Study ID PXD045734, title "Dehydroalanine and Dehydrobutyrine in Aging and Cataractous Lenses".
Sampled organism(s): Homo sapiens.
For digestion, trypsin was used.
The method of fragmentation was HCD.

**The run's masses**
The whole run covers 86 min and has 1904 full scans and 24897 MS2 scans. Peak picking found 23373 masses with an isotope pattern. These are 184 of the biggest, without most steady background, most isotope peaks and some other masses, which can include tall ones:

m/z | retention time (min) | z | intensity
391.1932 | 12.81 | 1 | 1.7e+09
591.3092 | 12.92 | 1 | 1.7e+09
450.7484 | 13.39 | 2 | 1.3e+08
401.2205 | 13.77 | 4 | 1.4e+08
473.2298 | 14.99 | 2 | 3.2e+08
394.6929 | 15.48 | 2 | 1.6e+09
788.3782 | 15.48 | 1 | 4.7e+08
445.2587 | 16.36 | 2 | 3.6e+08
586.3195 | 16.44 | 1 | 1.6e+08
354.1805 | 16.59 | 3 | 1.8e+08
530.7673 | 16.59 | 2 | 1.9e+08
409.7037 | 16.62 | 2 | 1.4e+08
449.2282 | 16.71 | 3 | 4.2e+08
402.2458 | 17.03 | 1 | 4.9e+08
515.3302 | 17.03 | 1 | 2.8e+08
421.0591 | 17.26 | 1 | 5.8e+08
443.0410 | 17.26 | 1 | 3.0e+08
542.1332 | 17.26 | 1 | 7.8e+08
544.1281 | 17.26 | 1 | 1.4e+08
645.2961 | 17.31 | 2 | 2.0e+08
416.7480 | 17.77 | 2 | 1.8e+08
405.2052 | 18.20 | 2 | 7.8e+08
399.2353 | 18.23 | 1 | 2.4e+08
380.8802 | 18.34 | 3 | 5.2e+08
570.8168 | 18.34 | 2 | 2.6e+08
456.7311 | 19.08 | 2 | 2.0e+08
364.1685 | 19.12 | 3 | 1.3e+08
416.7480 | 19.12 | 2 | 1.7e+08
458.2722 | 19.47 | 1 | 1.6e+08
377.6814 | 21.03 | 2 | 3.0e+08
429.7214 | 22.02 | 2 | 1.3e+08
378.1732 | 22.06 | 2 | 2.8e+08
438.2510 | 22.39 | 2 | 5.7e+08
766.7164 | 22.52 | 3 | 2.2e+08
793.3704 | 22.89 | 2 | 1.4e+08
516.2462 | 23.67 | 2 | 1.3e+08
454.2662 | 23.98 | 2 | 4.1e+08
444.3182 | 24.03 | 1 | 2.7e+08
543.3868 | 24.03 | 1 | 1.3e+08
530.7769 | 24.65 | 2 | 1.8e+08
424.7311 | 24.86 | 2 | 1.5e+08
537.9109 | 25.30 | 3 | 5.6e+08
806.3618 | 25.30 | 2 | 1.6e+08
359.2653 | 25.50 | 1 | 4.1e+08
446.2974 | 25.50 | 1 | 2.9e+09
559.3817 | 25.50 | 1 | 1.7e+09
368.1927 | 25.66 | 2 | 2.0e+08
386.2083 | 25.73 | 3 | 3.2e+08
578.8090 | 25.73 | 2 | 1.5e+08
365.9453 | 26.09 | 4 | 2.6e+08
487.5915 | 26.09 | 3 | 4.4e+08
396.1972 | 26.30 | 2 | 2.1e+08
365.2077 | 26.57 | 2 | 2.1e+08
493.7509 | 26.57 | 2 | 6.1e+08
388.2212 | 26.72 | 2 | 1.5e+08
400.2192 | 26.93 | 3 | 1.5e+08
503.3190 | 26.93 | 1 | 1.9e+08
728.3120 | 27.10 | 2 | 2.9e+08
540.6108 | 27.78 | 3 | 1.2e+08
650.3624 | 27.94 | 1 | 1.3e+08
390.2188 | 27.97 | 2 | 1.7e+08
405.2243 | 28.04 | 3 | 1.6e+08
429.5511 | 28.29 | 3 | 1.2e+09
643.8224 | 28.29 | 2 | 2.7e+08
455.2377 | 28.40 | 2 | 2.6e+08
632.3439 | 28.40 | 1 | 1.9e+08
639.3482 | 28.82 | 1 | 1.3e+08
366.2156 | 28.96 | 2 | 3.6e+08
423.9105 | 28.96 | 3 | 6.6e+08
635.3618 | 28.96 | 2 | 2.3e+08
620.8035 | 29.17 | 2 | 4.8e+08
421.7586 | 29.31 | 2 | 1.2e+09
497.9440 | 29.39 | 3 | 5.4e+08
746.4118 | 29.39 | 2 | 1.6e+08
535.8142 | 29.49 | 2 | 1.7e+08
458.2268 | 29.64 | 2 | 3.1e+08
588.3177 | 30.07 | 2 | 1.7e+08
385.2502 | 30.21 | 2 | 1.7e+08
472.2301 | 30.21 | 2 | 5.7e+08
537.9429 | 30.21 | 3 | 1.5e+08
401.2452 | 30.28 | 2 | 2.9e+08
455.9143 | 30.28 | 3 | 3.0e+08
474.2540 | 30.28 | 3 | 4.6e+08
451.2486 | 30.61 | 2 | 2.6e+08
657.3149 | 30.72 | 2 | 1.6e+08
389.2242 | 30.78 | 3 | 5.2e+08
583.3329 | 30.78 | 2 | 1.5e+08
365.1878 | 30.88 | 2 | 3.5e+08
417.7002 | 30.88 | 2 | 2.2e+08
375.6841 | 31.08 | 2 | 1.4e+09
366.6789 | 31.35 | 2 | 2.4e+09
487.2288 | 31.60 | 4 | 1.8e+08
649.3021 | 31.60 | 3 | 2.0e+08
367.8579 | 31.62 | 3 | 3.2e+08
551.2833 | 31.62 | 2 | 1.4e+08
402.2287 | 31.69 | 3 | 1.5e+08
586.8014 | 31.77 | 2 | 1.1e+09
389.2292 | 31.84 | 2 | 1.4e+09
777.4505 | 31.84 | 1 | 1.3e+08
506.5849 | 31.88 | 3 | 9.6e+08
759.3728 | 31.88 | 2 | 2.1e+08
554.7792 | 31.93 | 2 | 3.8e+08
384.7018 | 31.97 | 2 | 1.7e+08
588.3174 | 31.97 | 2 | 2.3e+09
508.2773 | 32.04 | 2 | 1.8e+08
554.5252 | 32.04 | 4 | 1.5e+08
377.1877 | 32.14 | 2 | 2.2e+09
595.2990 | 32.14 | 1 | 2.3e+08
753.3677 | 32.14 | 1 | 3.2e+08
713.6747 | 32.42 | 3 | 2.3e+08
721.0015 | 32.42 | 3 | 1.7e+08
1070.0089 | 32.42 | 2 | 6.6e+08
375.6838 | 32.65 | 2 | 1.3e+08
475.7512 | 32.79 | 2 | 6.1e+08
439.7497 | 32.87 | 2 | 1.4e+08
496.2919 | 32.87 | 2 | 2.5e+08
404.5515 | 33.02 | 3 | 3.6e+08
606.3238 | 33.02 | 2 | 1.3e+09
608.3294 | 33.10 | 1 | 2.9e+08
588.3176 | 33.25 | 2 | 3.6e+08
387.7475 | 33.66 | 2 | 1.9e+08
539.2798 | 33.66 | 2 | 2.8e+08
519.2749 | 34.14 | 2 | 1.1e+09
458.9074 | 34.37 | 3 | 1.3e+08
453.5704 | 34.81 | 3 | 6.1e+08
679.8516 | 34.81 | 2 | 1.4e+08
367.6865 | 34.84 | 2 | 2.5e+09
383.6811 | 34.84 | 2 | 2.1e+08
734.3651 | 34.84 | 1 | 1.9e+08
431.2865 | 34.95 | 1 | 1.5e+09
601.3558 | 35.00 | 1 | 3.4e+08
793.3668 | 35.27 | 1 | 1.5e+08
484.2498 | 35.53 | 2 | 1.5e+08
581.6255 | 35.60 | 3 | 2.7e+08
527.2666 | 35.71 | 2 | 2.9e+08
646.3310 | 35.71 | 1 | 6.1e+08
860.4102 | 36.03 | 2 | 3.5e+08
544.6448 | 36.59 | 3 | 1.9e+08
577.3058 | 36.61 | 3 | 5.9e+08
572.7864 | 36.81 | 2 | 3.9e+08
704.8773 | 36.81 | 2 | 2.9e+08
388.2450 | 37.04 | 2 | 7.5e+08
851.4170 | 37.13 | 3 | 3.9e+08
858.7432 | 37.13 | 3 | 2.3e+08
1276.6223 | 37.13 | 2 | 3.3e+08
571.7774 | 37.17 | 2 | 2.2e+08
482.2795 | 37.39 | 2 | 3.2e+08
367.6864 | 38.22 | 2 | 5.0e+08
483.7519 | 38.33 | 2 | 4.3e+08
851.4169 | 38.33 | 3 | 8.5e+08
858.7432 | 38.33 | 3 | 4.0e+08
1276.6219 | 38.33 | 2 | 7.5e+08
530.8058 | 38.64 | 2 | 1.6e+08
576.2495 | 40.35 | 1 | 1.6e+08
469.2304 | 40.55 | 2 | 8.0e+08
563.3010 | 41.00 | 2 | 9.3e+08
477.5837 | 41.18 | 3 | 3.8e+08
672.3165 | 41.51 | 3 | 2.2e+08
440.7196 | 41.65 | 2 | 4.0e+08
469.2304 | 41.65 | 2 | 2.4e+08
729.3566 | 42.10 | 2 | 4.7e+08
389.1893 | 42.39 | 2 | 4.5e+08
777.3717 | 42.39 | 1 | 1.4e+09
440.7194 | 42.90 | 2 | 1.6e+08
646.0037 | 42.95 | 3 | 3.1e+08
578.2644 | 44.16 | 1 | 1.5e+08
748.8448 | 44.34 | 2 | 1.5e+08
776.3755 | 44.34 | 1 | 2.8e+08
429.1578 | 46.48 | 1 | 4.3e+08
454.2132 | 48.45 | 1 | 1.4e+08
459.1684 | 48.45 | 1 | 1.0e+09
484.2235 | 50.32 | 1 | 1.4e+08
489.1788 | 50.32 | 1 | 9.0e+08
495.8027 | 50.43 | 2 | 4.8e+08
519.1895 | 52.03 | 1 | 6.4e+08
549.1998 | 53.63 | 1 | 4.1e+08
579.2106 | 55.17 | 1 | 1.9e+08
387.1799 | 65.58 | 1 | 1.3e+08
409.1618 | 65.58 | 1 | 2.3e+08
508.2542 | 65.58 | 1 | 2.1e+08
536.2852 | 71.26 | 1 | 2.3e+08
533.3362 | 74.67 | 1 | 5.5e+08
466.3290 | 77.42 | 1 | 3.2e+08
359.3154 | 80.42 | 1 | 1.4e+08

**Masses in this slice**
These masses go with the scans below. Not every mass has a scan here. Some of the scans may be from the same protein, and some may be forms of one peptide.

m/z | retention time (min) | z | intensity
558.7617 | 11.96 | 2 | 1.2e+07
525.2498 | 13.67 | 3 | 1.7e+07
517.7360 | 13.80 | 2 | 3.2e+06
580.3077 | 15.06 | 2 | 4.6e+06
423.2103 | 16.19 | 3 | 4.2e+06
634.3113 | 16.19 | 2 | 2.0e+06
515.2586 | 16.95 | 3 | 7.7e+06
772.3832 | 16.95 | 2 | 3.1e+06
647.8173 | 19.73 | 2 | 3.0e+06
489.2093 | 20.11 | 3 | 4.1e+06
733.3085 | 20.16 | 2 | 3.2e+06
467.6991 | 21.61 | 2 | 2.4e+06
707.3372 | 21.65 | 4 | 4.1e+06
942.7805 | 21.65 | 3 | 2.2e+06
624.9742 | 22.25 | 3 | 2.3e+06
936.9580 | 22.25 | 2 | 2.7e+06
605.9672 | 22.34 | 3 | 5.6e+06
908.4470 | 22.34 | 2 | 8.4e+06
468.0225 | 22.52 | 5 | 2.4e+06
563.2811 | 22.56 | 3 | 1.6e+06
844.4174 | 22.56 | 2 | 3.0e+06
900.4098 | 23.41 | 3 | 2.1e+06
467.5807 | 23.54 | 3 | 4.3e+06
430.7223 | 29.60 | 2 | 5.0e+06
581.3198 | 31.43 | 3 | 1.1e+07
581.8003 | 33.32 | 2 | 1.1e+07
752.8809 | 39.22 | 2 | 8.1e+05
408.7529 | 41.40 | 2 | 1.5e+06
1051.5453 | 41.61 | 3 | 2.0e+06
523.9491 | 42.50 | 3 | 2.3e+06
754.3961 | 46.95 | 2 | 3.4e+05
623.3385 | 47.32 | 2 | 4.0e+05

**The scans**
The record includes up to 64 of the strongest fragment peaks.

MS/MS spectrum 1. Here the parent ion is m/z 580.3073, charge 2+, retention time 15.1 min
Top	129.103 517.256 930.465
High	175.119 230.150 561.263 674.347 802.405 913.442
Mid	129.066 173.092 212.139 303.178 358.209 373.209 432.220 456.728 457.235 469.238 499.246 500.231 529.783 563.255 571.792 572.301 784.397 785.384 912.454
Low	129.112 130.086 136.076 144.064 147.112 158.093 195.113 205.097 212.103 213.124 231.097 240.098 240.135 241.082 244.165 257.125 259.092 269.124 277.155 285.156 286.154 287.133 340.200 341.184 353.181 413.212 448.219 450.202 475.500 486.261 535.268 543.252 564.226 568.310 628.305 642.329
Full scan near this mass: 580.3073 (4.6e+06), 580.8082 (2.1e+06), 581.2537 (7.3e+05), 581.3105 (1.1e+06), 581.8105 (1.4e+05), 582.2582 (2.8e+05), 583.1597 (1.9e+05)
Peak identities: 175.119 -> y(1) +R; 303.178 -> y(2) +Q; 432.220 -> y(3) +E; 561.263 -> y(4) +E; 674.347 -> y(5) +I; 802.405 -> y(6) +Q; 930.465 -> y(7) +Q; 529.783 -> y(8) 2+ +K; 230.150 -> b(2) +TK; 358.209 -> b(3) +Q; 158.093 -> y(1)-NH3; 286.154 -> y(2)-NH3; 543.252 -> y(4)-H2O; 784.397 -> y(6)-H2O; 785.384 -> y(6)-NH3; 912.454 -> y(7)-H2O; 913.442 -> y(7)-NH3; 456.728 -> y(7)-H2O 2+; 212.139 -> b(2)-H2O; 213.124 -> b(2)-NH3; 340.200 -> b(3)-H2O; 341.184 -> b(3)-NH3; 469.238 -> b(4)-NH3; 571.792 -> parent-NH3 2+; 231.097 -> int. EE-CO; 241.082 -> int. EE-H2O; 257.125 -> int. QQ; 259.092 -> int. EE; 500.231 -> int. QIEE; 129.112 -> imm(R)
Top hit: TKQQIEEQR (high)
Protein: Flotillin-1 (FLOT1, O75955)

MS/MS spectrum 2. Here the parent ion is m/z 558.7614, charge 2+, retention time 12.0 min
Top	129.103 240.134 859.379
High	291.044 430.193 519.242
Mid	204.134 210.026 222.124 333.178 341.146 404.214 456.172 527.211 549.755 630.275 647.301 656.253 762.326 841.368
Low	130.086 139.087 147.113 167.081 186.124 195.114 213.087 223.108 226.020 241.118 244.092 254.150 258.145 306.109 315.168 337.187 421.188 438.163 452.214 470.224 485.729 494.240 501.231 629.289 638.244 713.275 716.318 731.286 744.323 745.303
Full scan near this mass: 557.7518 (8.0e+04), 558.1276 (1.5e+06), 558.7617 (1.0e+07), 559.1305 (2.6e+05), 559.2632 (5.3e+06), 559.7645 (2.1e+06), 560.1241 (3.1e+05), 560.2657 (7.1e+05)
Peak identities: 147.113 -> y(1) +K; 204.134 -> y(2) +G; 333.178 -> y(3) +E; 404.214 -> y(4) +A; 519.242 -> y(5) +D; 647.301 -> y(6) +Q; 762.326 -> y(7) +D; 859.379 -> y(8) +P; 430.193 -> y(8) 2+; 494.240 -> y(9) 2+ +K; 258.145 -> b(2) +EK; 470.224 -> b(4) +PD; 129.103 -> y(1)-H2O; 130.086 -> y(1)-NH3; 186.124 -> y(2)-H2O; 315.168 -> y(3)-H2O; 501.231 -> y(5)-H2O; 629.289 -> y(6)-H2O; 630.275 -> y(6)-NH3; 744.323 -> y(7)-H2O; 745.303 -> y(7)-NH3; 841.368 -> y(8)-H2O; 421.188 -> y(8)-H2O 2+; 485.729 -> y(9)-NH3 2+; 240.134 -> b(2)-H2O; 241.118 -> b(2)-NH3; 337.187 -> b(3)-H2O; 452.214 -> b(4)-H2O; 549.755 -> parent-H2O 2+; 213.087 -> int. PD; 244.092 -> int. DQ; 341.146 -> int. PDQ; 456.172 -> int. PDQD; 527.211 -> int. PDQDA; 656.253 -> int. PDQDAE
Top hit: EKPDQDAEGK (high)
Protein: Brain acid soluble protein 1 (BASP1, P80723)

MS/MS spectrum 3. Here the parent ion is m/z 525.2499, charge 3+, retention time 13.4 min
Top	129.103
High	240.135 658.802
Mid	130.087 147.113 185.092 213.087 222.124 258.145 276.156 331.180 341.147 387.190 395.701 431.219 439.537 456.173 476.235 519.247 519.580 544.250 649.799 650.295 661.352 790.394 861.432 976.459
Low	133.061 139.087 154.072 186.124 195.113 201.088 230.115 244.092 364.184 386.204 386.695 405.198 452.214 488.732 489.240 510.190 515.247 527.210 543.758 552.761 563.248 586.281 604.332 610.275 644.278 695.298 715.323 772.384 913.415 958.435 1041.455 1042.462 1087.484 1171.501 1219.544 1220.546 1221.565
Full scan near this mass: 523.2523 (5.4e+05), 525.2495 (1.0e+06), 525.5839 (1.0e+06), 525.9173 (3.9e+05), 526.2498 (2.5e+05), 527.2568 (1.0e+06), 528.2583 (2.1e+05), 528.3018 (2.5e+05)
Against scan 2, the neutral mass is about 457.22 Da heavier. Recurring here: scan 2's b(2) and y(1). Shifted by that mass: scan 2's y(2) to 661.352 (y(6) here), y(3) to 790.394 (y(7) here), y(4) to 861.432 (y(8) here), y(5) to 976.459 (y(9) here), y(7) to 1219.544 (y(11) here).
Peak identities: 147.113 -> y(1) +K; 276.156 -> y(2) +E; 405.198 -> y(3) +E; 476.235 -> y(4) +A; 604.332 -> y(5) +K; 661.352 -> y(6) +G; 331.180 -> y(6) 2+; 790.394 -> y(7) +E; 395.701 -> y(7) 2+; 861.432 -> y(8) +A; 431.219 -> y(8) 2+; 976.459 -> y(9) +D; 488.732 -> y(9) 2+; 552.761 -> y(10) 2+ +Q; 1219.544 -> y(11) +D; 610.275 -> y(11) 2+; 658.802 -> y(12) 2+ +P; 439.537 -> y(12) 3+; 258.145 -> b(2) +EK; 649.799 -> b(12) 2+; 129.103 -> y(1)-H2O; 130.087 -> y(1)-NH3; 387.190 -> y(3)-H2O; 772.384 -> y(7)-H2O; 386.695 -> y(7)-H2O 2+; 1087.484 -> y(10)-NH3; 543.758 -> y(10)-H2O 2+; 544.250 -> y(10)-NH3 2+; 650.295 -> y(12)-NH3 2+; 240.135 -> b(2)-H2O; 452.214 -> b(4)-H2O; 695.298 -> b(6)-H2O; 519.247 -> parent-H2O 3+; 519.580 -> parent-NH3 3+; 185.092 -> int. PD-CO; 186.124 -> int. GK; 201.088 -> int. AE; 213.087 -> int. PD; 244.092 -> int. DQ; 341.147 -> int. PDQ; 386.204 -> int. AEGK; 456.173 -> int. PDQD; 527.210 -> int. PDQDA; 1220.546 -> y(11) M+1
Top hit: EKPDQDAEGKAEEK (high)
Protein: Brain acid soluble protein 1 (BASP1, P80723)

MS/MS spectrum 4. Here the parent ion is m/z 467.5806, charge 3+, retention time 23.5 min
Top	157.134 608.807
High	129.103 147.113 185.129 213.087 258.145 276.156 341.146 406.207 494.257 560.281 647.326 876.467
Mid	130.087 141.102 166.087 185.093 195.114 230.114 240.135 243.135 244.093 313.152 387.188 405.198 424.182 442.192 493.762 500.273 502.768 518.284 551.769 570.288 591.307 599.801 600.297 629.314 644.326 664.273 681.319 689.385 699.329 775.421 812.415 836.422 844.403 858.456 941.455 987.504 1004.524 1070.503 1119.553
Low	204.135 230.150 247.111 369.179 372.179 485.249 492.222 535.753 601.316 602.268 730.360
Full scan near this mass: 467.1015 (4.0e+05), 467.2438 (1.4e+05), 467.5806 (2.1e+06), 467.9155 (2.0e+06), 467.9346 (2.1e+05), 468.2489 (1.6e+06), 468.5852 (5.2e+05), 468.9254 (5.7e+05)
Peak identities: 147.113 -> y(1) +K; 276.156 -> y(2) +E; 405.198 -> y(3) +E; 518.284 -> y(4) +L; 647.326 -> y(5) +E; 775.421 -> y(6) +K; 876.467 -> y(7) +T; 1004.524 -> y(8) +Q; 502.768 -> y(8) 2+; 1119.553 -> y(9) +N[Deamidated]; 560.281 -> y(9) 2+; 608.807 -> y(10) 2+ +P; 406.207 -> y(10) 3+; 644.326 -> y(11) 2+ +A; 185.129 -> b(2) +LA; 129.103 -> y(1)-H2O; 130.087 -> y(1)-NH3; 258.145 -> y(2)-H2O; 387.188 -> y(3)-H2O; 500.273 -> y(4)-H2O; 629.314 -> y(5)-H2O; 858.456 -> y(7)-H2O; 987.504 -> y(8)-NH3; 493.762 -> y(8)-H2O 2+; 494.257 -> y(8)-NH3 2+; 551.769 -> y(9)-NH3 2+; 599.801 -> y(10)-H2O 2+; 600.297 -> y(10)-NH3 2+; 157.134 -> a(2); 185.093 -> int. PN[Deamidated]-CO; 213.087 -> int. PN[Deamidated]; 230.114 -> int. QT; 230.150 -> int. TK; 243.135 -> int. EL; 244.093 -> int. N[Deamidated]Q; 341.146 -> int. PN[Deamidated]Q; 372.179 -> int. ELE; 442.192 -> int. PN[Deamidated]QT; 570.288 -> int. PN[Deamidated]QTK; 699.329 -> int. PN[Deamidated]QTKE
Top hit: LAPN[Deamidated]QTKELEEK (high)
Protein: Protein 4.1 (EPB41, P11171)

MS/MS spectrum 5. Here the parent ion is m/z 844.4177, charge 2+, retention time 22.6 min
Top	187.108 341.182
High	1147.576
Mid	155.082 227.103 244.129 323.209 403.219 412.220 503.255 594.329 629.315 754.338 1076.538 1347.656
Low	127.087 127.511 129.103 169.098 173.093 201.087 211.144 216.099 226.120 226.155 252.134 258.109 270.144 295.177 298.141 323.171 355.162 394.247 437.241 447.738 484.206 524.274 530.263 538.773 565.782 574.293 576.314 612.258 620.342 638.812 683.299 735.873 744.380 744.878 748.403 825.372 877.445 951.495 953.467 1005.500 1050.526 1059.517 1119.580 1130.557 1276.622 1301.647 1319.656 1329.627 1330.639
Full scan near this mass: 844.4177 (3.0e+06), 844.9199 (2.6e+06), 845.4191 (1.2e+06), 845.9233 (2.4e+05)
Peak identities: 187.108 -> y(2) +PA; 244.129 -> y(3) +G; 341.182 -> y(4) +P; 412.220 -> y(5) +A; 744.380 -> y(15) 2+; 201.087 -> b(2) +AE; 298.141 -> b(3) +P; 594.329 -> b(6) +PKA; 1276.622 -> b(12); 638.812 -> b(12) 2+; 1347.656 -> b(13) +A; 169.098 -> y(2)-H2O; 226.120 -> y(3)-H2O; 323.171 -> y(4)-H2O; 735.873 -> y(15)-NH3 2+; 576.314 -> b(6)-H2O; 1059.517 -> b(10)-H2O; 530.263 -> b(10)-H2O 2+; 1330.639 -> b(13)-NH3; 173.093 -> a(2); 270.144 -> a(3); 1319.656 -> a(13); 127.087 -> int. PG-CO; 155.082 -> int. PG; 226.155 -> int. PK; 227.103 -> int. EP; 252.134 -> int. PGP; 258.109 -> int. EQ; 323.209 -> int. PPK; 355.162 -> int. PEQ; 394.247 -> int. PPKA; 484.206 -> int. PEQE; 620.342 -> int. PPKAPE; 683.299 -> int. PEQEQA; 744.878 -> y(15) 2+ M+1
Top hit: AEPPKAPEQEQAAPGPA (fairly high); or AEPPKAPEQQEAAPGPA (very low)
The peaks leave doubt about the order of one residue pair.
Protein: Brain acid soluble protein 1 (BASP1, P80723)

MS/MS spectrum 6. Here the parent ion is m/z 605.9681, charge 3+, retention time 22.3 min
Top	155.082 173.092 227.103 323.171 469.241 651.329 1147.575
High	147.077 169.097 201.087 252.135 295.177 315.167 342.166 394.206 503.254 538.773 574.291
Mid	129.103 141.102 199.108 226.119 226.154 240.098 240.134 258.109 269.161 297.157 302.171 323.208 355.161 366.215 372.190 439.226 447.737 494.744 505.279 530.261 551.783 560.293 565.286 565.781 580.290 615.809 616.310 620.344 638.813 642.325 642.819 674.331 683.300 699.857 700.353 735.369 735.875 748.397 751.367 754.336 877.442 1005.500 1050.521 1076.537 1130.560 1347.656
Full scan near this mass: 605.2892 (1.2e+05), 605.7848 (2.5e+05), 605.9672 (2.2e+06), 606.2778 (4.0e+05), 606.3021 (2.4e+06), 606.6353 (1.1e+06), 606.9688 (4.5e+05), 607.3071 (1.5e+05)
Against scan 5, this peptide measures about 128.06 Da heavier. Recurring here: scan 5's b(2), b(12) 2+ and b(13). Moved by the same mass: scan 5's y(2) to 315.167 (y(4) here), y(3) to 372.190 (y(5) here), y(4) to 469.241 (y(6) here).
Peak identities: 147.077 -> y(2) +AG; 315.167 -> y(4) +PA; 372.190 -> y(5) +G; 469.241 -> y(6) +P; 201.087 -> b(2) +AE; 638.813 -> b(12) 2+; 1347.656 -> b(13) +A; 674.331 -> b(13) 2+; 751.367 -> b(15) 2+ +PG; 297.157 -> y(4)-H2O; 505.279 -> b(5)-H2O; 530.261 -> b(10)-H2O 2+; 173.092 -> a(2); 226.119 -> int. APG; 240.134 -> int. AAP; 252.135 -> int. PGP; 323.171 -> int. APGP; 323.208 -> int. PPK; 355.161 -> int. PEQ; 394.206 -> int. PGPAA; 620.344 -> int. PPKAPE; 683.300 -> int. PEQEQA
Top hit: AEPPKAPEQEQAAPGPAAG (fairly high)
Protein: Brain acid soluble protein 1 (BASP1, P80723)

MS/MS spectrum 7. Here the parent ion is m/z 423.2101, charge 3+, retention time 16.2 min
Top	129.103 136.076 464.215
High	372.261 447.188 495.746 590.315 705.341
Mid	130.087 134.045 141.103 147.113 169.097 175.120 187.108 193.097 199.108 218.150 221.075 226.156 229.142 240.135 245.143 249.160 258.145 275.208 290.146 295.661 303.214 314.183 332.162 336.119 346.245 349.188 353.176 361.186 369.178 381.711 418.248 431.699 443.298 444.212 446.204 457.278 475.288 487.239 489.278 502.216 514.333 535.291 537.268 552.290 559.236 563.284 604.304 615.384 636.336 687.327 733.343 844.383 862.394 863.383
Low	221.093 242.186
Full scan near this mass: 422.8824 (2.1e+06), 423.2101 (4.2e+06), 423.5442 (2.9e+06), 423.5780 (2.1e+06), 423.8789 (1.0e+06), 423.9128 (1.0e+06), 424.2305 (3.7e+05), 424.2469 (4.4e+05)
Peak identities: 147.113 -> y(1) +K; 218.150 -> y(2) +A; 346.245 -> y(3) +K; 475.288 -> y(4) +E; 590.315 -> y(5) +D; 295.661 -> y(5) 2+; 705.341 -> y(6) +N[Deamidated]; 353.176 -> y(6) 2+; 349.188 -> b(3) +KGY; 464.215 -> b(4) +N[Deamidated]; 563.284 -> b(5) +V; 129.103 -> y(1)-H2O; 130.087 -> y(1)-NH3; 457.278 -> y(4)-H2O; 229.142 -> y(4)-H2O 2+; 687.327 -> y(6)-H2O; 169.097 -> b(2)-NH3; 332.162 -> b(3)-NH3; 446.204 -> b(4)-H2O; 447.188 -> b(4)-NH3; 535.291 -> a(5); 193.097 -> int. GY-CO; 221.093 -> int. GY; 240.135 -> int. EK-H2O; 258.145 -> int. EK; 336.119 -> int. GYN[Deamidated]; 444.212 -> int. DEKA; 136.076 -> imm(Y)
Top hit: KGYN[Deamidated]VN[Deamidated]DEKAK (high)
Protein: Brain acid soluble protein 1 (BASP1, P80723)

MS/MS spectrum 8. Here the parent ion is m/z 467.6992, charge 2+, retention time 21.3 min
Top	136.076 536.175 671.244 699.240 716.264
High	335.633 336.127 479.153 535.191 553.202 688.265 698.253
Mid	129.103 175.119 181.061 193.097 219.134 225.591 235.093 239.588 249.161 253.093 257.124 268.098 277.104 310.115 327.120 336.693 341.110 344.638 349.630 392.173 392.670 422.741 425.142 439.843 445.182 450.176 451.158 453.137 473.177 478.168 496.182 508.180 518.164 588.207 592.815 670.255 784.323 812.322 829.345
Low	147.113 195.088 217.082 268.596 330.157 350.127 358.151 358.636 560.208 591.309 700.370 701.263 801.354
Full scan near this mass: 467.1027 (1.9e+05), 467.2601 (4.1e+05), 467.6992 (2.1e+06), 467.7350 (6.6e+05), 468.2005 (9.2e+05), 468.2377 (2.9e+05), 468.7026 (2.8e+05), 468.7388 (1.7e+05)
Peak identities: 219.134 -> y(2) +IS; 496.182 -> b(4); 553.202 -> b(5) +G; 277.104 -> b(5) 2+; 716.264 -> b(6) +Y; 358.636 -> b(6) 2+; 829.345 -> b(7) +I; 341.110 -> b(3)-H2O; 478.168 -> b(4)-H2O; 479.153 -> b(4)-NH3; 239.588 -> b(4)-H2O 2+; 535.191 -> b(5)-H2O; 536.175 -> b(5)-NH3; 268.098 -> b(5)-H2O 2+; 698.253 -> b(6)-H2O; 699.240 -> b(6)-NH3; 349.630 -> b(6)-H2O 2+; 812.322 -> b(7)-NH3; 688.265 -> a(6); 801.354 -> a(7); 195.088 -> int. HG; 253.093 -> int. DH; 310.115 -> int. DHG; 358.151 -> int. HGY; 425.142 -> int. DDHG; 473.177 -> int. DHGY; 136.076 -> imm(Y)
Top hit: QDDHGYIS (fairly high)
Protein: Alpha-crystallin A chain (CRYAA, P02489)

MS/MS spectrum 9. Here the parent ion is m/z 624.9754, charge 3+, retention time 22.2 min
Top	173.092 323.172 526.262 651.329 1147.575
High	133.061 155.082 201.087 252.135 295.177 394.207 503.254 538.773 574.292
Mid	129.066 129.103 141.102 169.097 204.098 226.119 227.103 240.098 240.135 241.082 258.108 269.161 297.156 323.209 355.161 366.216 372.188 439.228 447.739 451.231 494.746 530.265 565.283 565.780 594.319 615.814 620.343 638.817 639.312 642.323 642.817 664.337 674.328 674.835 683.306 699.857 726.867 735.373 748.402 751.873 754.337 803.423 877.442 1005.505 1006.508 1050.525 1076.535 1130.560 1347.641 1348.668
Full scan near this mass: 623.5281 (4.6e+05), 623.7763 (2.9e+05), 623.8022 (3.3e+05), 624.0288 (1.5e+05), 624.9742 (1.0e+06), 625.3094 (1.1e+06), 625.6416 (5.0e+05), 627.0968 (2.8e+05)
Relative to scan 6, the neutral mass is about 57.02 Da heavier. Shared peaks include scan 6's b(2), b(12) 2+, b(13) and b(13) 2+. Moved by the same mass: scan 6's y(2) to 204.098 (y(3) here), y(4) to 372.188 (y(5) here), y(6) to 526.262 (y(7) here).
Peak identities: 133.061 -> y(2) +GG; 204.098 -> y(3) +A; 372.188 -> y(5) +PA; 526.262 -> y(7) +PG; 201.087 -> b(2) +AE; 594.319 -> b(6); 638.817 -> b(12) 2+; 1347.641 -> b(13) +A; 674.328 -> b(13) 2+; 530.265 -> b(10)-H2O 2+; 173.092 -> a(2); 226.119 -> int. APG; 240.135 -> int. AAP; 252.135 -> int. PGP; 297.156 -> int. AAPG; 323.172 -> int. APGP; 323.209 -> int. PPK; 355.161 -> int. PEQ; 394.207 -> int. PGPAA; 451.231 -> int. PGPAAG; 620.343 -> int. PPKAPE; 674.835 -> b(13) 2+ M+1
Top hit: AEPPKAPEQEQAAPGPAAGG (fairly high)
Protein: Brain acid soluble protein 1 (BASP1, P80723)

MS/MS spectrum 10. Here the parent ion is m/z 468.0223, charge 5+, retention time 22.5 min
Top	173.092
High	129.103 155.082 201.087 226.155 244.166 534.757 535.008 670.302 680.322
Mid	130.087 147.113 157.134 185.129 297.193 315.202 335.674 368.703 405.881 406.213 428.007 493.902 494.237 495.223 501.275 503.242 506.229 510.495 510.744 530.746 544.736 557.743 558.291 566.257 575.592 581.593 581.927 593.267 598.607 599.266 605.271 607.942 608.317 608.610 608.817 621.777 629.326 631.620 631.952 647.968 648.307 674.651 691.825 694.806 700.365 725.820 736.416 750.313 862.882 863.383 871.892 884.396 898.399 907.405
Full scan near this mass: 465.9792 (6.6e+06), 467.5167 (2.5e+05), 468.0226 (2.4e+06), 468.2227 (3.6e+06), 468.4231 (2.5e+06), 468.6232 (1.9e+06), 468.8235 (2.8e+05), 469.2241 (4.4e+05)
Peak identities: none
Top hit: unidentified

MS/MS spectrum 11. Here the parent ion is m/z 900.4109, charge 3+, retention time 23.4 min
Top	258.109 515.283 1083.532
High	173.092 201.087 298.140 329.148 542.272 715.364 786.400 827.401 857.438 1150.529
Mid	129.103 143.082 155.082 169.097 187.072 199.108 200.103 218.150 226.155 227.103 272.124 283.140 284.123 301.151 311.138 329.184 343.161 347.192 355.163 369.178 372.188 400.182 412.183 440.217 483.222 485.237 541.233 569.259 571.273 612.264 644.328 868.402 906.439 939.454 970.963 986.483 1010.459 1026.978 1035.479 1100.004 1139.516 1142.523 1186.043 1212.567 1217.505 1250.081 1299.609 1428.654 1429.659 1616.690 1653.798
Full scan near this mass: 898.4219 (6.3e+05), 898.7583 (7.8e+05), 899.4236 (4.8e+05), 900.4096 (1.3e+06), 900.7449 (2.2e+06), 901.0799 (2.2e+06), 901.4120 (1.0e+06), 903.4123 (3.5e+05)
Peak identities: 218.150 -> y(2) +AK; 347.192 -> y(3) +E; 515.283 -> y(5) +PA; 644.328 -> y(6) +E; 715.364 -> y(7) +A; 786.400 -> y(8) +A; 857.438 -> y(9) +A; 986.483 -> y(10) +Q[Deamidated]; 1083.532 -> y(11) +P; 542.272 -> y(11) 2+; 1212.567 -> y(12) +E; 1299.609 -> y(13) +S; 1428.654 -> y(14) +E; 1653.798 -> y(16) +PK; 827.401 -> y(16) 2+; 906.439 -> y(18) 2+ +GT; 970.963 -> y(19) 2+ +E; 1035.479 -> y(20) 2+ +E; 1100.004 -> y(21) 2+ +E; 1150.529 -> y(22) 2+ +T; 1186.043 -> y(23) 2+ +A; 1250.081 -> y(25) 2+ +GA; 201.087 -> b(2) +AE; 258.109 -> b(3) +G; 329.148 -> b(4) +A; 400.182 -> b(5) +A; 1616.690 -> b(16); 129.103 -> y(1)-H2O; 329.184 -> y(3)-H2O; 485.237 -> y(10)-NH3 2+; 1026.978 -> y(20)-NH3 2+; 311.138 -> b(4)-H2O; 483.222 -> b(6)-H2O; 612.264 -> b(7)-H2O; 173.092 -> a(2); 301.151 -> a(4); 372.188 -> a(5); 143.082 -> int. AA; 169.097 -> int. PA; 187.072 -> int. EG; 199.108 -> int. TP; 200.103 -> int. GAA; 226.155 -> int. PK; 227.103 -> int. EP; 272.124 -> int. Q[Deamidated]AA; 298.140 -> int. PQ[Deamidated]A; 343.161 -> int. Q[Deamidated]AAA; 369.178 -> int. PQ[Deamidated]AA; 440.217 -> int. PQ[Deamidated]AAA; 569.259 -> int. PQ[Deamidated]AAAE; 571.273 -> int. PKESE; 1429.659 -> y(14) M+1
Top hit: AEGAATEEEGTPKESEPQ[Deamidated]AAAEPAEAK (high)
Protein: Brain acid soluble protein 1 (BASP1, P80723)

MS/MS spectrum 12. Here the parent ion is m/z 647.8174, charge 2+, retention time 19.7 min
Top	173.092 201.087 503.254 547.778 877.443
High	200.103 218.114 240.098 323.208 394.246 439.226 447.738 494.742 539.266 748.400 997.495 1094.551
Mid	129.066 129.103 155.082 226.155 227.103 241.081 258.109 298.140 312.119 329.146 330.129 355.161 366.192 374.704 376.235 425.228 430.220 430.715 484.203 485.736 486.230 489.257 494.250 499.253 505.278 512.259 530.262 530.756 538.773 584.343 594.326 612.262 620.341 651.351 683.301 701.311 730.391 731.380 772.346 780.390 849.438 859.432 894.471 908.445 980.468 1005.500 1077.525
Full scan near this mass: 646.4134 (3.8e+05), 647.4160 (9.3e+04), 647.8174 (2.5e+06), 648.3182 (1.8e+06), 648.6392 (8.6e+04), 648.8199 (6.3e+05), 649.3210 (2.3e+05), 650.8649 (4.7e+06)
Compared with scan 5, the neutral mass is about 393.20 Da lighter. The peaks in common include scan 5's b(2), b(3) and b(6). Shifted by that mass, divided by the ion's charge: scan 5's y(15) 2+ to 547.778 (y(10) 2+ here).
Peak identities: 218.114 -> y(2) +QA; 701.311 -> y(6); 772.346 -> y(7) +A; 997.495 -> y(9) +PK; 499.253 -> y(9) 2+; 1094.551 -> y(10) +P; 547.778 -> y(10) 2+; 201.087 -> b(2) +AE; 298.140 -> b(3) +P; 594.326 -> b(6) +PKA; 1077.525 -> b(10); 539.266 -> b(10) 2+; 200.103 -> y(2)-H2O; 329.146 -> y(3)-H2O; 330.129 -> y(3)-NH3; 683.301 -> y(6)-H2O; 980.468 -> y(9)-NH3; 538.773 -> y(10)-H2O 2+; 505.278 -> b(5)-H2O; 530.262 -> b(10)-H2O 2+; 530.756 -> b(10)-NH3 2+; 173.092 -> a(2); 226.155 -> int. PK; 227.103 -> int. EP; 240.098 -> int. EQ-H2O; 258.109 -> int. EQ; 323.208 -> int. PPK; 355.161 -> int. PEQ; 394.246 -> int. PPKA; 484.203 -> int. PEQE; 612.262 -> int. PEQEQ; 620.341 -> int. PPKAPE; 651.351 -> int. PKAPEQ
Top hit: AEPPKAPEQEQA (medium)
Protein: Brain acid soluble protein 1 (BASP1, P80723), if the peptide is right

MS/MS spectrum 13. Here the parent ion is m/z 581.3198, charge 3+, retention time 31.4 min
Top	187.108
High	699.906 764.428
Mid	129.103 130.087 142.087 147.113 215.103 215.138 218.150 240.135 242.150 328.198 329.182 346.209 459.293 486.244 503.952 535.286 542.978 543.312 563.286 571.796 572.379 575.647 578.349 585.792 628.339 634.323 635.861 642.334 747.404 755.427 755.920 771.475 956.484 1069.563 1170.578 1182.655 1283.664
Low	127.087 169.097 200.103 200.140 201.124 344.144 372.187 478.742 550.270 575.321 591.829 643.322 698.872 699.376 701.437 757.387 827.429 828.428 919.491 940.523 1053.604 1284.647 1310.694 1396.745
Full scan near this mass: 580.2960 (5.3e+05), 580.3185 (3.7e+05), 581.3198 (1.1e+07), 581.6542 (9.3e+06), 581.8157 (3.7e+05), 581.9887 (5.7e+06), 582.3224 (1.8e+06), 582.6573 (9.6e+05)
Peak identities: 147.113 -> y(1) +K; 218.150 -> y(2) +A; 346.209 -> y(3) +Q; 459.293 -> y(4) +L; 572.379 -> y(5) +L; 771.475 -> y(8) +AGA; 578.349 -> y(11) 2+ +RVE; 635.861 -> y(12) 2+ +N[Deamidated]; 699.906 -> y(13) 2+ +K; 764.428 -> y(14) 2+ +E; 542.978 -> y(15) 3+ +V; 215.103 -> b(2) +DV; 344.144 -> b(3) +E; 372.187 -> b(6) 2+ +KN[Deamidated]R; 486.244 -> b(8) 2+ +VE; 550.270 -> b(10) 2+ +AG; 1170.578 -> b(11) +A; 585.792 -> b(11) 2+; 1283.664 -> b(12) +L; 642.334 -> b(12) 2+; 1396.745 -> b(13) +L; 698.872 -> b(13) 2+; 129.103 -> y(1)-H2O; 130.087 -> y(1)-NH3; 200.140 -> y(2)-H2O; 201.124 -> y(2)-NH3; 328.198 -> y(3)-H2O; 329.182 -> y(3)-NH3; 755.427 -> y(14)-H2O 2+; 755.920 -> y(14)-NH3 2+; 187.108 -> a(2); 575.321 -> parent-H2O 3+; 575.647 -> parent-NH3 3+; 200.103 -> int. QA; 242.150 -> int. LQ; 543.312 -> y(15) 3+ M+1; 699.376 -> b(13) 2+ M+1
Top hit: DVEKN[Deamidated]RVEAGALLQAK (high)
Protein: Phakinin (BFSP2, Q13515)

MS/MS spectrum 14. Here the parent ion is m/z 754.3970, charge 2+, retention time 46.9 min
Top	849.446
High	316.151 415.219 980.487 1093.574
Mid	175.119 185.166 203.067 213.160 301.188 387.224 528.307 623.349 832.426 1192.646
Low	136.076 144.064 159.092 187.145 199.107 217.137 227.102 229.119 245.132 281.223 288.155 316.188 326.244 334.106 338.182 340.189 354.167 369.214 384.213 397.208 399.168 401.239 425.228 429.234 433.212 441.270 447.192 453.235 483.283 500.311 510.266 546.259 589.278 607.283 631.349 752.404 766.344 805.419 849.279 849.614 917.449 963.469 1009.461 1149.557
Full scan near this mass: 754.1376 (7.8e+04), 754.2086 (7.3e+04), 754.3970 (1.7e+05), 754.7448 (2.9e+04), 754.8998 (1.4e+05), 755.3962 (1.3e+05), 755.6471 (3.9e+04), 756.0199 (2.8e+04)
Peak identities: 175.119 -> y(1) +R; 510.266 -> y(4) +STF; 623.349 -> y(5) +L; 849.446 -> y(7) +PE; 425.228 -> y(7) 2+; 980.487 -> y(8) +M; 1093.574 -> y(9) +L; 1192.646 -> y(10) +V; 203.067 -> b(2) +SD; 316.151 -> b(3) +I; 415.219 -> b(4) +V; 528.307 -> b(5) +L; 832.426 -> y(7)-NH3; 963.469 -> y(8)-NH3; 397.208 -> b(4)-H2O; 288.155 -> a(3); 387.224 -> a(4); 500.311 -> a(5); 185.166 -> int. IV-CO; 199.107 -> int. PE-CO; 213.160 -> int. IV; 217.137 -> int. LM-CO; 227.102 -> int. PE; 229.119 -> int. DI; 245.132 -> int. LM; 326.244 -> int. IVL; 340.189 -> int. PEL; 441.270 -> int. DIVL
Top hit: SDIVLMPELSTFR (high)
Protein: Lengsin (LGSN, Q5TDP6)

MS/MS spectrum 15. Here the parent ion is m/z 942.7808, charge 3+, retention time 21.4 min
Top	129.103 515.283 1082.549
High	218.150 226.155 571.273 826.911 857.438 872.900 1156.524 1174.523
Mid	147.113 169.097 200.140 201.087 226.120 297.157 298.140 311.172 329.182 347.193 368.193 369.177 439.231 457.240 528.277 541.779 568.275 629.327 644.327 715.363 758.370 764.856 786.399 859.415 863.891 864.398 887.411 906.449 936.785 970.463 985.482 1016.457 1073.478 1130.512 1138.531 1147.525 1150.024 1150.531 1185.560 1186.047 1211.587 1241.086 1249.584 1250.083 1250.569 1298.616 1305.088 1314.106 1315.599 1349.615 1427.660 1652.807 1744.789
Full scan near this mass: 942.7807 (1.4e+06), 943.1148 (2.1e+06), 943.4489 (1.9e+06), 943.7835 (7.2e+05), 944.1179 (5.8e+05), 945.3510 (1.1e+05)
Relative to scan 11, this peptide measures about 127.11 Da heavier. Shared peaks include that scan's y(2), y(3), y(5), y(6), y(7), y(8) and y(9). Shifted by that mass, divided by the ion's charge: scan 11's y(23) 2+ to 1249.584 (y(25) 2+ here).
Peak identities: 147.113 -> y(1) +K; 218.150 -> y(2) +A; 347.193 -> y(3) +E; 515.283 -> y(5) +PA; 644.327 -> y(6) +E; 715.363 -> y(7) +A; 786.399 -> y(8) +A; 857.438 -> y(9) +A; 1082.549 -> y(11) +PQ; 541.779 -> y(11) 2+; 1211.587 -> y(12) +E; 1298.616 -> y(13) +S; 1427.660 -> y(14) +E; 1652.807 -> y(16) +PK; 826.911 -> y(16) 2+; 970.463 -> y(19) 2+ +EGT; 1150.024 -> y(22) 2+ +TEE; 1185.560 -> y(23) 2+ +A; 1249.584 -> y(25) 2+ +GA; 1314.106 -> y(26) 2+ +E; 1349.615 -> y(27) 2+ +A; 200.140 -> b(2) +KA; 329.182 -> b(3) +E; 457.240 -> b(5) +GA; 528.277 -> b(6) +A; 629.327 -> b(7) +T; 758.370 -> b(8) +E; 887.411 -> b(9) +E; 1016.457 -> b(10) +E; 1073.478 -> b(11) +G; 1174.523 -> b(12) +T; 764.856 -> b(15) 2+ +PKE; 1744.789 -> b(17) +SE; 872.900 -> b(17) 2+; 1156.524 -> b(23) 2+; 1305.088 -> b(26) 2+ +PAE; 129.103 -> y(1)-H2O; 311.172 -> b(3)-H2O; 368.193 -> b(4)-H2O; 369.177 -> b(4)-NH3; 439.231 -> b(5)-H2O; 863.891 -> b(17)-H2O 2+; 1147.525 -> b(23)-H2O 2+; 859.415 -> a(9); 936.785 -> parent-H2O 3+; 169.097 -> int. PA; 201.087 -> int. AE; 226.120 -> int. PQ; 226.155 -> int. PK; 297.157 -> int. PQA; 298.140 -> int. AEP; 568.275 -> int. PQAAAE; 571.273 -> int. PKESE; 864.398 -> b(17)-H2O 2+ M+1; 1150.531 -> y(22) 2+ M+1; 1250.083 -> y(25) 2+ M+1
Top hit: KAEGAATEEEGTPKESEPQAAAEPAEAK (high)
Protein: Brain acid soluble protein 1 (BASP1, P80723)

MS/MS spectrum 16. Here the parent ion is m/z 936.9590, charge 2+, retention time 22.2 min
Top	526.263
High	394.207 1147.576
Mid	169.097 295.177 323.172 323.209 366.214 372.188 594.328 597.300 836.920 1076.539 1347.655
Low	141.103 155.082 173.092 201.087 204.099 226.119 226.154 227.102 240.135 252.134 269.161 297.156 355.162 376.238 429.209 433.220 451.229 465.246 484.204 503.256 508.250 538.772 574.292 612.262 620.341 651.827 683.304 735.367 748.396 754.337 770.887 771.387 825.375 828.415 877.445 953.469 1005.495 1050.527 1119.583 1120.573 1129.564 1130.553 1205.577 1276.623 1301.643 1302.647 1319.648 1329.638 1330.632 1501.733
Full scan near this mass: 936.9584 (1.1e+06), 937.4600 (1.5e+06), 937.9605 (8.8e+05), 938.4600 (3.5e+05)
Same neutral mass as scan 9, at another charge and at about the same time. Recurring here: that scan's b(2), b(6), b(13), y(3), y(5) and y(7).
Peak identities: 204.099 -> y(3) +AGG; 372.188 -> y(5) +PA; 429.209 -> y(6) +G; 526.263 -> y(7) +P; 597.300 -> y(8) +A; 836.920 -> y(18) 2+; 201.087 -> b(2) +AE; 594.328 -> b(6); 1205.577 -> b(11); 1276.623 -> b(12) +A; 1347.655 -> b(13) +A; 1501.733 -> b(15) +PG; 828.415 -> y(18)-NH3 2+; 1329.638 -> b(13)-H2O; 1330.632 -> b(13)-NH3; 173.092 -> a(2); 141.103 -> int. AP-CO; 155.082 -> int. PG; 169.097 -> int. AP; 226.119 -> int. APG; 226.154 -> int. PK; 227.102 -> int. EP; 240.135 -> int. AAP; 252.134 -> int. PGP; 297.156 -> int. AAPG; 323.172 -> int. APGP; 323.209 -> int. PPK; 355.162 -> int. PEQ; 394.207 -> int. PGPAA; 451.229 -> int. PGPAAG; 484.204 -> int. PEQE; 612.262 -> int. PEQEQ; 620.341 -> int. PPKAPE; 683.304 -> int. PEQEQA
Top hit: AEPPKAPEQEQAAPGPAAGG (fairly high); or AEPPKAPEQQEAAPGPAAGG (very low)
The peaks leave doubt about the order of one residue pair.
Protein: Brain acid soluble protein 1 (BASP1, P80723)

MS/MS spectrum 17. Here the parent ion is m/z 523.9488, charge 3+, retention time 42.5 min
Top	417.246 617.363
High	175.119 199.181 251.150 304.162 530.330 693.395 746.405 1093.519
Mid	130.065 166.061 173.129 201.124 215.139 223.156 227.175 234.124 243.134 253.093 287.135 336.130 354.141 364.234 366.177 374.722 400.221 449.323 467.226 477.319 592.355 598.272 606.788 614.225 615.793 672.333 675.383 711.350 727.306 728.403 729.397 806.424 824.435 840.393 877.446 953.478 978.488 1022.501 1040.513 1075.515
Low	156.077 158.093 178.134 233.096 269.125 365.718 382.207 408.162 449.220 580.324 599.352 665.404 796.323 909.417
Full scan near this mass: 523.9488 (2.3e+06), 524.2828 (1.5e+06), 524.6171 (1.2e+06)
Peak identities: 175.119 -> y(1) +R; 304.162 -> y(2) +E; 417.246 -> y(3) +L; 530.330 -> y(4) +L; 617.363 -> y(5) +S; 746.405 -> y(6) +E; 877.446 -> y(7) +M; 978.488 -> y(8) +T; 1093.519 -> y(9) +N[Deamidated]; 615.793 -> y(10) 2+ +H; 672.333 -> y(11) 2+ +L; 227.175 -> b(2) +II; 477.319 -> b(4) +LH; 693.395 -> b(6) +N[Deamidated]T; 824.435 -> b(7) +M; 953.478 -> b(8) +E; 1040.513 -> b(9) +S; 158.093 -> y(1)-NH3; 287.135 -> y(2)-NH3; 400.221 -> y(3)-NH3; 599.352 -> y(5)-H2O; 1075.515 -> y(9)-H2O; 606.788 -> y(10)-H2O 2+; 675.383 -> b(6)-H2O; 806.424 -> b(7)-H2O; 1022.501 -> b(9)-H2O; 199.181 -> a(2); 449.323 -> a(4); 173.129 -> int. SL-CO; 201.124 -> int. SL; 215.139 -> int. LE-CO; 223.156 -> int. LH-CO; 233.096 -> int. TM; 243.134 -> int. LE; 251.150 -> int. LH; 253.093 -> int. HN[Deamidated]; 336.130 -> int. HN[Deamidated]T-H2O; 354.141 -> int. HN[Deamidated]T; 364.234 -> int. ILH; 366.177 -> int. LHN[Deamidated]; 467.226 -> int. LHN[Deamidated]T
Top hit: IILHN[Deamidated]TMESLLER (high)
Protein: Synaptobrevin homolog YKT6 (YKT6, O15498)

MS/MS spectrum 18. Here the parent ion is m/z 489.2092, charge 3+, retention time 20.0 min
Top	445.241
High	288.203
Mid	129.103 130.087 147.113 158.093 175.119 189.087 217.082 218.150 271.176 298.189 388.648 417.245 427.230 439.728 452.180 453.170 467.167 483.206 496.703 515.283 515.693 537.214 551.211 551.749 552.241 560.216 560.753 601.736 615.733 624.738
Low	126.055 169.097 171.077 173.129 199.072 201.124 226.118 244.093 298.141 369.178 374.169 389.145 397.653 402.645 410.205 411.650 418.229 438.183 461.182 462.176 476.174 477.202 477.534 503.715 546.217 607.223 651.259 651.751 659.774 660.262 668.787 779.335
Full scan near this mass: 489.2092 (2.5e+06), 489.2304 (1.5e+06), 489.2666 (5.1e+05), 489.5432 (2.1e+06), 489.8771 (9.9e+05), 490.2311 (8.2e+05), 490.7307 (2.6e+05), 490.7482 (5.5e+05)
Compared with scan 15, this peptide measures about 1360.71 Da lighter. Recurring here: that scan's y(1), y(2) and y(5).
Peak identities: 147.113 -> y(1) +K; 218.150 -> y(2) +A; 418.229 -> y(4) +AE; 515.283 -> y(5) +P; 560.753 -> y(11) 2+; 374.169 -> y(11) 3+; 668.787 -> y(13) 2+ +SE; 217.082 -> b(2) +ES; 129.103 -> y(1)-H2O; 130.087 -> y(1)-NH3; 201.124 -> y(2)-NH3; 503.715 -> y(10)-NH3 2+; 551.749 -> y(11)-H2O 2+; 552.241 -> y(11)-NH3 2+; 199.072 -> b(2)-H2O; 189.087 -> a(2); 483.206 -> parent-H2O 3+; 298.141 -> int. PAE; 369.178 -> int. PAEA
Top hit: ESEPQAAAEPAEAK and a calcium ion in place of two protons (+37.947 Da), position not fixed by the fragments (fairly high)
Protein: Brain acid soluble protein 1 (BASP1, P80723)

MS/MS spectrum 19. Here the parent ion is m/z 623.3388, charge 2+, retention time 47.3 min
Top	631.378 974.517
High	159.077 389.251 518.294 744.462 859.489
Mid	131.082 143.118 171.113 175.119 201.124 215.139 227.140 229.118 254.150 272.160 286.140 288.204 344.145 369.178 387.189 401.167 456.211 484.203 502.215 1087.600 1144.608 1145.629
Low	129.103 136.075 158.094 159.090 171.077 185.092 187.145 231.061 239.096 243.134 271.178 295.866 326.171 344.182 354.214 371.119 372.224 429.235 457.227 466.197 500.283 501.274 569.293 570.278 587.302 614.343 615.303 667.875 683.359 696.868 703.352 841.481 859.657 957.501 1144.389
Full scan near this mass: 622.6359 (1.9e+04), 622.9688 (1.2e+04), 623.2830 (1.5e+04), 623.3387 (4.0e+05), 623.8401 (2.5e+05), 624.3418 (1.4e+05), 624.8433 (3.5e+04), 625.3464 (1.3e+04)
Peak identities: 175.119 -> y(1) +R; 288.204 -> y(2) +I; 389.251 -> y(3) +T; 518.294 -> y(4) +E; 631.378 -> y(5) +L; 744.462 -> y(6) +I; 859.489 -> y(7) +D; 974.517 -> y(8) +D; 1087.600 -> y(9) +L; 159.077 -> b(2) +TG; 272.160 -> b(3) +L; 387.189 -> b(4) +D; 502.215 -> b(5) +D; 615.303 -> b(6) +I; 158.094 -> y(1)-NH3; 271.178 -> y(2)-NH3; 372.224 -> y(3)-NH3; 500.283 -> y(4)-H2O; 841.481 -> y(7)-H2O; 254.150 -> b(3)-H2O; 369.178 -> b(4)-H2O; 484.203 -> b(5)-H2O; 131.082 -> a(2); 587.302 -> a(6); 143.118 -> int. GL-CO; 171.113 -> int. GL; 187.145 -> int. TI-CO; 201.124 -> int. LD-CO; 215.139 -> int. TI; 229.118 -> int. LD; 231.061 -> int. DD; 243.134 -> int. LE; 286.140 -> int. GLD; 326.171 -> int. LET-H2O; 344.145 -> int. LDD; 344.182 -> int. LET; 401.167 -> int. GLDD; 457.227 -> int. LDDI
Top hit: TGLDDILETIR (high)
Protein: Phakinin (BFSP2, Q13515)

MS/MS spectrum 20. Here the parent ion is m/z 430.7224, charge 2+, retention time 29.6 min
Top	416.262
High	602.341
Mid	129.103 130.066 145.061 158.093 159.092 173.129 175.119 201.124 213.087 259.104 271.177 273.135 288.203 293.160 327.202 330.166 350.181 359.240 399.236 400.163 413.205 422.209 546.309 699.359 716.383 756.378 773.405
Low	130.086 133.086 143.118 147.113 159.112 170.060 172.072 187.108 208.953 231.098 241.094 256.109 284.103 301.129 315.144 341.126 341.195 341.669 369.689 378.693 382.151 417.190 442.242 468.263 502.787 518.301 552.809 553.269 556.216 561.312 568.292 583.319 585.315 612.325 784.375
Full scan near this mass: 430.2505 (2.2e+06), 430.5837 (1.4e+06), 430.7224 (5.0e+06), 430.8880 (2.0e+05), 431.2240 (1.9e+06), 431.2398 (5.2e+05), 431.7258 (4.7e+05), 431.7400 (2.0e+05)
Peak identities: 175.119 -> y(1) +R; 288.203 -> y(2) +L; 359.240 -> y(3) +A; 416.262 -> y(4) +G; 602.341 -> y(5) +W; 716.383 -> y(6) +N; 773.405 -> y(7) +G; 145.061 -> b(2) +SG; 259.104 -> b(3) +N; 158.093 -> y(1)-NH3; 271.177 -> y(2)-NH3; 399.236 -> y(4)-NH3; 585.315 -> y(5)-NH3; 293.160 -> y(5)-NH3 2+; 699.359 -> y(6)-NH3; 350.181 -> y(6)-NH3 2+; 756.378 -> y(7)-NH3; 378.693 -> y(7)-NH3 2+; 241.094 -> b(3)-H2O; 556.216 -> b(6)-NH3; 422.209 -> parent-NH3 2+; 172.072 -> int. GN; 273.135 -> int. NW-CO; 301.129 -> int. NW; 315.144 -> int. WGA; 159.092 -> imm(W)
Top hit: SGNWGALR (high)
Protein: Phakinin (BFSP2, Q13515)

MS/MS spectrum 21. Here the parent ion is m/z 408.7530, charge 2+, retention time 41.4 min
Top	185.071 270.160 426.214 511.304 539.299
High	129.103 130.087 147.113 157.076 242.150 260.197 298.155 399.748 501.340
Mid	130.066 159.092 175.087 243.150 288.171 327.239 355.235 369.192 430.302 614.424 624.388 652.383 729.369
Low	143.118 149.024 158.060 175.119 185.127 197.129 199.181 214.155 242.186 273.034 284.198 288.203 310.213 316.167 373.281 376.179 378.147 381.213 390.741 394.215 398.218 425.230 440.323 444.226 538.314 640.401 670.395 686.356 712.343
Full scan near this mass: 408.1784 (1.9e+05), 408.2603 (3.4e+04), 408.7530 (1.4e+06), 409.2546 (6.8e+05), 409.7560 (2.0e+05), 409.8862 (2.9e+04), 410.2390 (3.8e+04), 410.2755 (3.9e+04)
Peak identities: 147.113 -> y(1) +K; 260.197 -> y(2) +L; 373.281 -> y(3) +L; 430.302 -> y(4) +G; 501.340 -> y(5) +A; 614.424 -> y(6) +L; 316.167 -> b(2) +W[Oxidation]L; 444.226 -> b(4) +AG; 670.395 -> b(6) +LL; 129.103 -> y(1)-H2O; 130.087 -> y(1)-NH3; 242.186 -> y(2)-H2O; 298.155 -> b(2)-H2O; 369.192 -> b(3)-H2O; 426.214 -> b(4)-H2O; 539.299 -> b(5)-H2O; 652.383 -> b(6)-H2O; 175.087 -> a(1); 288.171 -> a(2); 399.748 -> parent-H2O 2+; 185.127 -> int. LA; 242.150 -> int. LAG; 284.198 -> int. GLL; 355.235 -> int. LAGL; 159.092 -> imm(W)
Top hit: W[Oxidation]LAGLLK (fairly high)
Protein: Lengsin (LGSN, Q5TDP6)

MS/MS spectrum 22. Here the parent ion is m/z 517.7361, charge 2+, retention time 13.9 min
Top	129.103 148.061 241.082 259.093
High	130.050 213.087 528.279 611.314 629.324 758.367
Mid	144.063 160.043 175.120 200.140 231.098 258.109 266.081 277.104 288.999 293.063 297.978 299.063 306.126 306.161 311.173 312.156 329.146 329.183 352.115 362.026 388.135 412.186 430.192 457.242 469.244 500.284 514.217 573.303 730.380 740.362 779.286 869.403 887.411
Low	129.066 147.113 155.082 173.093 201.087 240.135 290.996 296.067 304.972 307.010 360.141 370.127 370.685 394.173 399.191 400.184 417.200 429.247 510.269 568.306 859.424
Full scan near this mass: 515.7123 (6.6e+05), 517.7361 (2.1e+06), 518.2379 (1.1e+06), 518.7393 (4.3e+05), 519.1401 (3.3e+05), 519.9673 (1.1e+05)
Against scan 15, this peptide measures about 1791.86 Da lighter. The peaks in common include scan 15's b(2), b(3), b(5), b(6), b(7), b(8) and b(9).
Peak identities: 148.061 -> y(1) +E; 277.104 -> y(2) +E; 200.140 -> b(2) +KA; 329.183 -> b(3) +E; 457.242 -> b(5) +GA; 528.279 -> b(6) +A; 629.324 -> b(7) +T; 758.367 -> b(8) +E; 887.411 -> b(9) +E; 130.050 -> y(1)-H2O; 259.093 -> y(2)-H2O; 388.135 -> y(3)-H2O; 311.173 -> b(3)-H2O; 312.156 -> b(3)-NH3; 510.269 -> b(6)-H2O; 611.314 -> b(7)-H2O; 306.161 -> b(7)-H2O 2+; 740.362 -> b(8)-H2O; 370.685 -> b(8)-H2O 2+; 869.403 -> b(9)-H2O; 429.247 -> a(5); 500.284 -> a(6); 730.380 -> a(8); 129.066 -> int. GA; 155.082 -> int. AT-H2O; 173.093 -> int. AT; 201.087 -> int. AE; 213.087 -> int. TE-H2O; 231.098 -> int. TE; 258.109 -> int. AEG; 329.146 -> int. AEGA; 360.141 -> int. TEE
Top hit: KAEGAATEEE (high)
Protein: Brain acid soluble protein 1 (BASP1, P80723)

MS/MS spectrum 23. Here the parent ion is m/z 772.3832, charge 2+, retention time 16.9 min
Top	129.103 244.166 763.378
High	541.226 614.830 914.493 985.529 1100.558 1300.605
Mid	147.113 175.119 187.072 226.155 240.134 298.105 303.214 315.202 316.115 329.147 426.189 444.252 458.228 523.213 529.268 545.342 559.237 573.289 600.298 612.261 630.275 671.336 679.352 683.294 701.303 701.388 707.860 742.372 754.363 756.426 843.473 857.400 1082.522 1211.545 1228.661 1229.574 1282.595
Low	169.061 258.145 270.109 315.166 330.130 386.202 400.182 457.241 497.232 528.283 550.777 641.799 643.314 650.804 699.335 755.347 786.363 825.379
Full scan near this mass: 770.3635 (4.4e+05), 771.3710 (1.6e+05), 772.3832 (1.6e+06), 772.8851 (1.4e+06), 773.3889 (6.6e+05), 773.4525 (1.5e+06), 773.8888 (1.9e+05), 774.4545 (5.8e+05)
Peak identities: 147.113 -> y(1) +K; 244.166 -> y(2) +P; 315.202 -> y(3) +A; 444.252 -> y(4) +E; 573.289 -> y(5) +E; 701.388 -> y(6) +K; 914.493 -> y(9) +AAA; 985.529 -> y(10) +A; 1100.558 -> y(11) +D; 550.777 -> y(11) 2+; 1228.661 -> y(12) +K; 614.830 -> y(12) 2+; 679.352 -> y(13) 2+ +E; 707.860 -> y(14) 2+ +G; 187.072 -> b(2) +EG; 316.115 -> b(3) +E; 559.237 -> b(5) +KD; 630.275 -> b(6) +A; 701.303 -> b(7) +A; 1229.574 -> b(12); 1300.605 -> b(13) +A; 650.804 -> b(13) 2+; 699.335 -> b(14) 2+ +P; 129.103 -> y(1)-H2O; 226.155 -> y(2)-H2O; 169.061 -> b(2)-H2O; 298.105 -> b(3)-H2O; 541.226 -> b(5)-H2O; 612.261 -> b(6)-H2O; 683.294 -> b(7)-H2O; 825.379 -> b(9)-H2O; 1082.522 -> b(11)-H2O; 1211.545 -> b(12)-H2O; 1282.595 -> b(13)-H2O; 641.799 -> b(13)-H2O 2+; 763.378 -> parent-H2O 2+; 240.134 -> int. EK-H2O; 258.145 -> int. EK; 315.166 -> int. GEK; 329.147 -> int. DAAA; 330.130 -> int. EEA; 386.202 -> int. KDAA; 458.228 -> int. AKEE
Top hit: EGEKDAAAAKEEAPK (high)
Protein: Brain acid soluble protein 1 (BASP1, P80723)

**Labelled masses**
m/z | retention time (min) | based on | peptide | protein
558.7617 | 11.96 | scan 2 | EKPDQDAEGK | BASP1
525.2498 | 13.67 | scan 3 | EKPDQDAEGKAEEK | BASP1
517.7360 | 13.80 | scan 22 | KAEGAATEEE | BASP1
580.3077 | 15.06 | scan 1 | TKQQIEEQR | FLOT1
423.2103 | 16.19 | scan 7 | KGYN[Deamidated]VN[Deamidated]DEKAK | BASP1
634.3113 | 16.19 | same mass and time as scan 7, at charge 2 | KGYN[Deamidated]VN[Deamidated]DEKAK | BASP1
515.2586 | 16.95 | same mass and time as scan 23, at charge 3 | EGEKDAAAAKEEAPK | BASP1
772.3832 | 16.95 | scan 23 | EGEKDAAAAKEEAPK | BASP1
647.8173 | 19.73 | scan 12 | AEPPKAPEQEQA (uncertain) | BASP1, if the peptide is right
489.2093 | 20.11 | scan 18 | ESEPQAAAEPAEAK with a calcium ion in place of two protons (+37.947 Da); the site is not settled | BASP1
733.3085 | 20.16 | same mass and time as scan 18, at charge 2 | ESEPQAAAEPAEAK, carrying a calcium ion in place of two protons (+37.947 Da) at an undetermined site | BASP1
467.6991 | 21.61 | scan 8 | QDDHGYIS | CRYAA
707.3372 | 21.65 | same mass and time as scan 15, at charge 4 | KAEGAATEEEGTPKESEPQAAAEPAEAK | BASP1
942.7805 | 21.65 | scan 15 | KAEGAATEEEGTPKESEPQAAAEPAEAK | BASP1
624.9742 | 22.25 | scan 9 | AEPPKAPEQEQAAPGPAAGG | BASP1
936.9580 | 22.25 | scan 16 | AEPPKAPEQEQAAPGPAAGG | BASP1
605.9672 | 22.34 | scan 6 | AEPPKAPEQEQAAPGPAAG | BASP1
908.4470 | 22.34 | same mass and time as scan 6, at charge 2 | AEPPKAPEQEQAAPGPAAG | BASP1
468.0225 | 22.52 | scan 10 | unlabelled | -
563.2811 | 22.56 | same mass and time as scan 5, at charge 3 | AEPPKAPEQEQAAPGPA | BASP1
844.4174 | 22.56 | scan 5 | AEPPKAPEQEQAAPGPA | BASP1
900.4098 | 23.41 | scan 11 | AEGAATEEEGTPKESEPQ[Deamidated]AAAEPAEAK | BASP1
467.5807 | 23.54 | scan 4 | LAPN[Deamidated]QTKELEEK | EPB41
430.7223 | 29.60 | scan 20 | SGNWGALR | BFSP2
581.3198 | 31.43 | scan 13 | DVEKN[Deamidated]RVEAGALLQAK | BFSP2
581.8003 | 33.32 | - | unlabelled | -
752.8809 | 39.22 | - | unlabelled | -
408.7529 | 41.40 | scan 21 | W[Oxidation]LAGLLK | LGSN
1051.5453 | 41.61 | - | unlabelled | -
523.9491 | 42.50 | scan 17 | IILHN[Deamidated]TMESLLER | YKT6
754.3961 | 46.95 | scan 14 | SDIVLMPELSTFR | LGSN
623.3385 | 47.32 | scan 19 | TGLDDILETIR | BFSP2

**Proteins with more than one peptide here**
- Scans 2, 3, 5, 6, 7, 9, 11, 15, 16, 18, 22 and 23: 11 peptides of Brain acid soluble protein 1 (BASP1, P80723). These scans cover residues 10-20, 25-52, 56-84 and 98-117 of its 227 residues. Scan 12 may belong here too.
- Scans 13, 19 and 20: 3 peptides of Phakinin (BFSP2, Q13515). These scans cover residues 147-154, 266-276 and 282-297 of its 415 residues.
- Scans 14 and 21: 2 peptides of Lengsin (LGSN, Q5TDP6). These scans cover residues 145-157 and 344-350 of its 509 residues.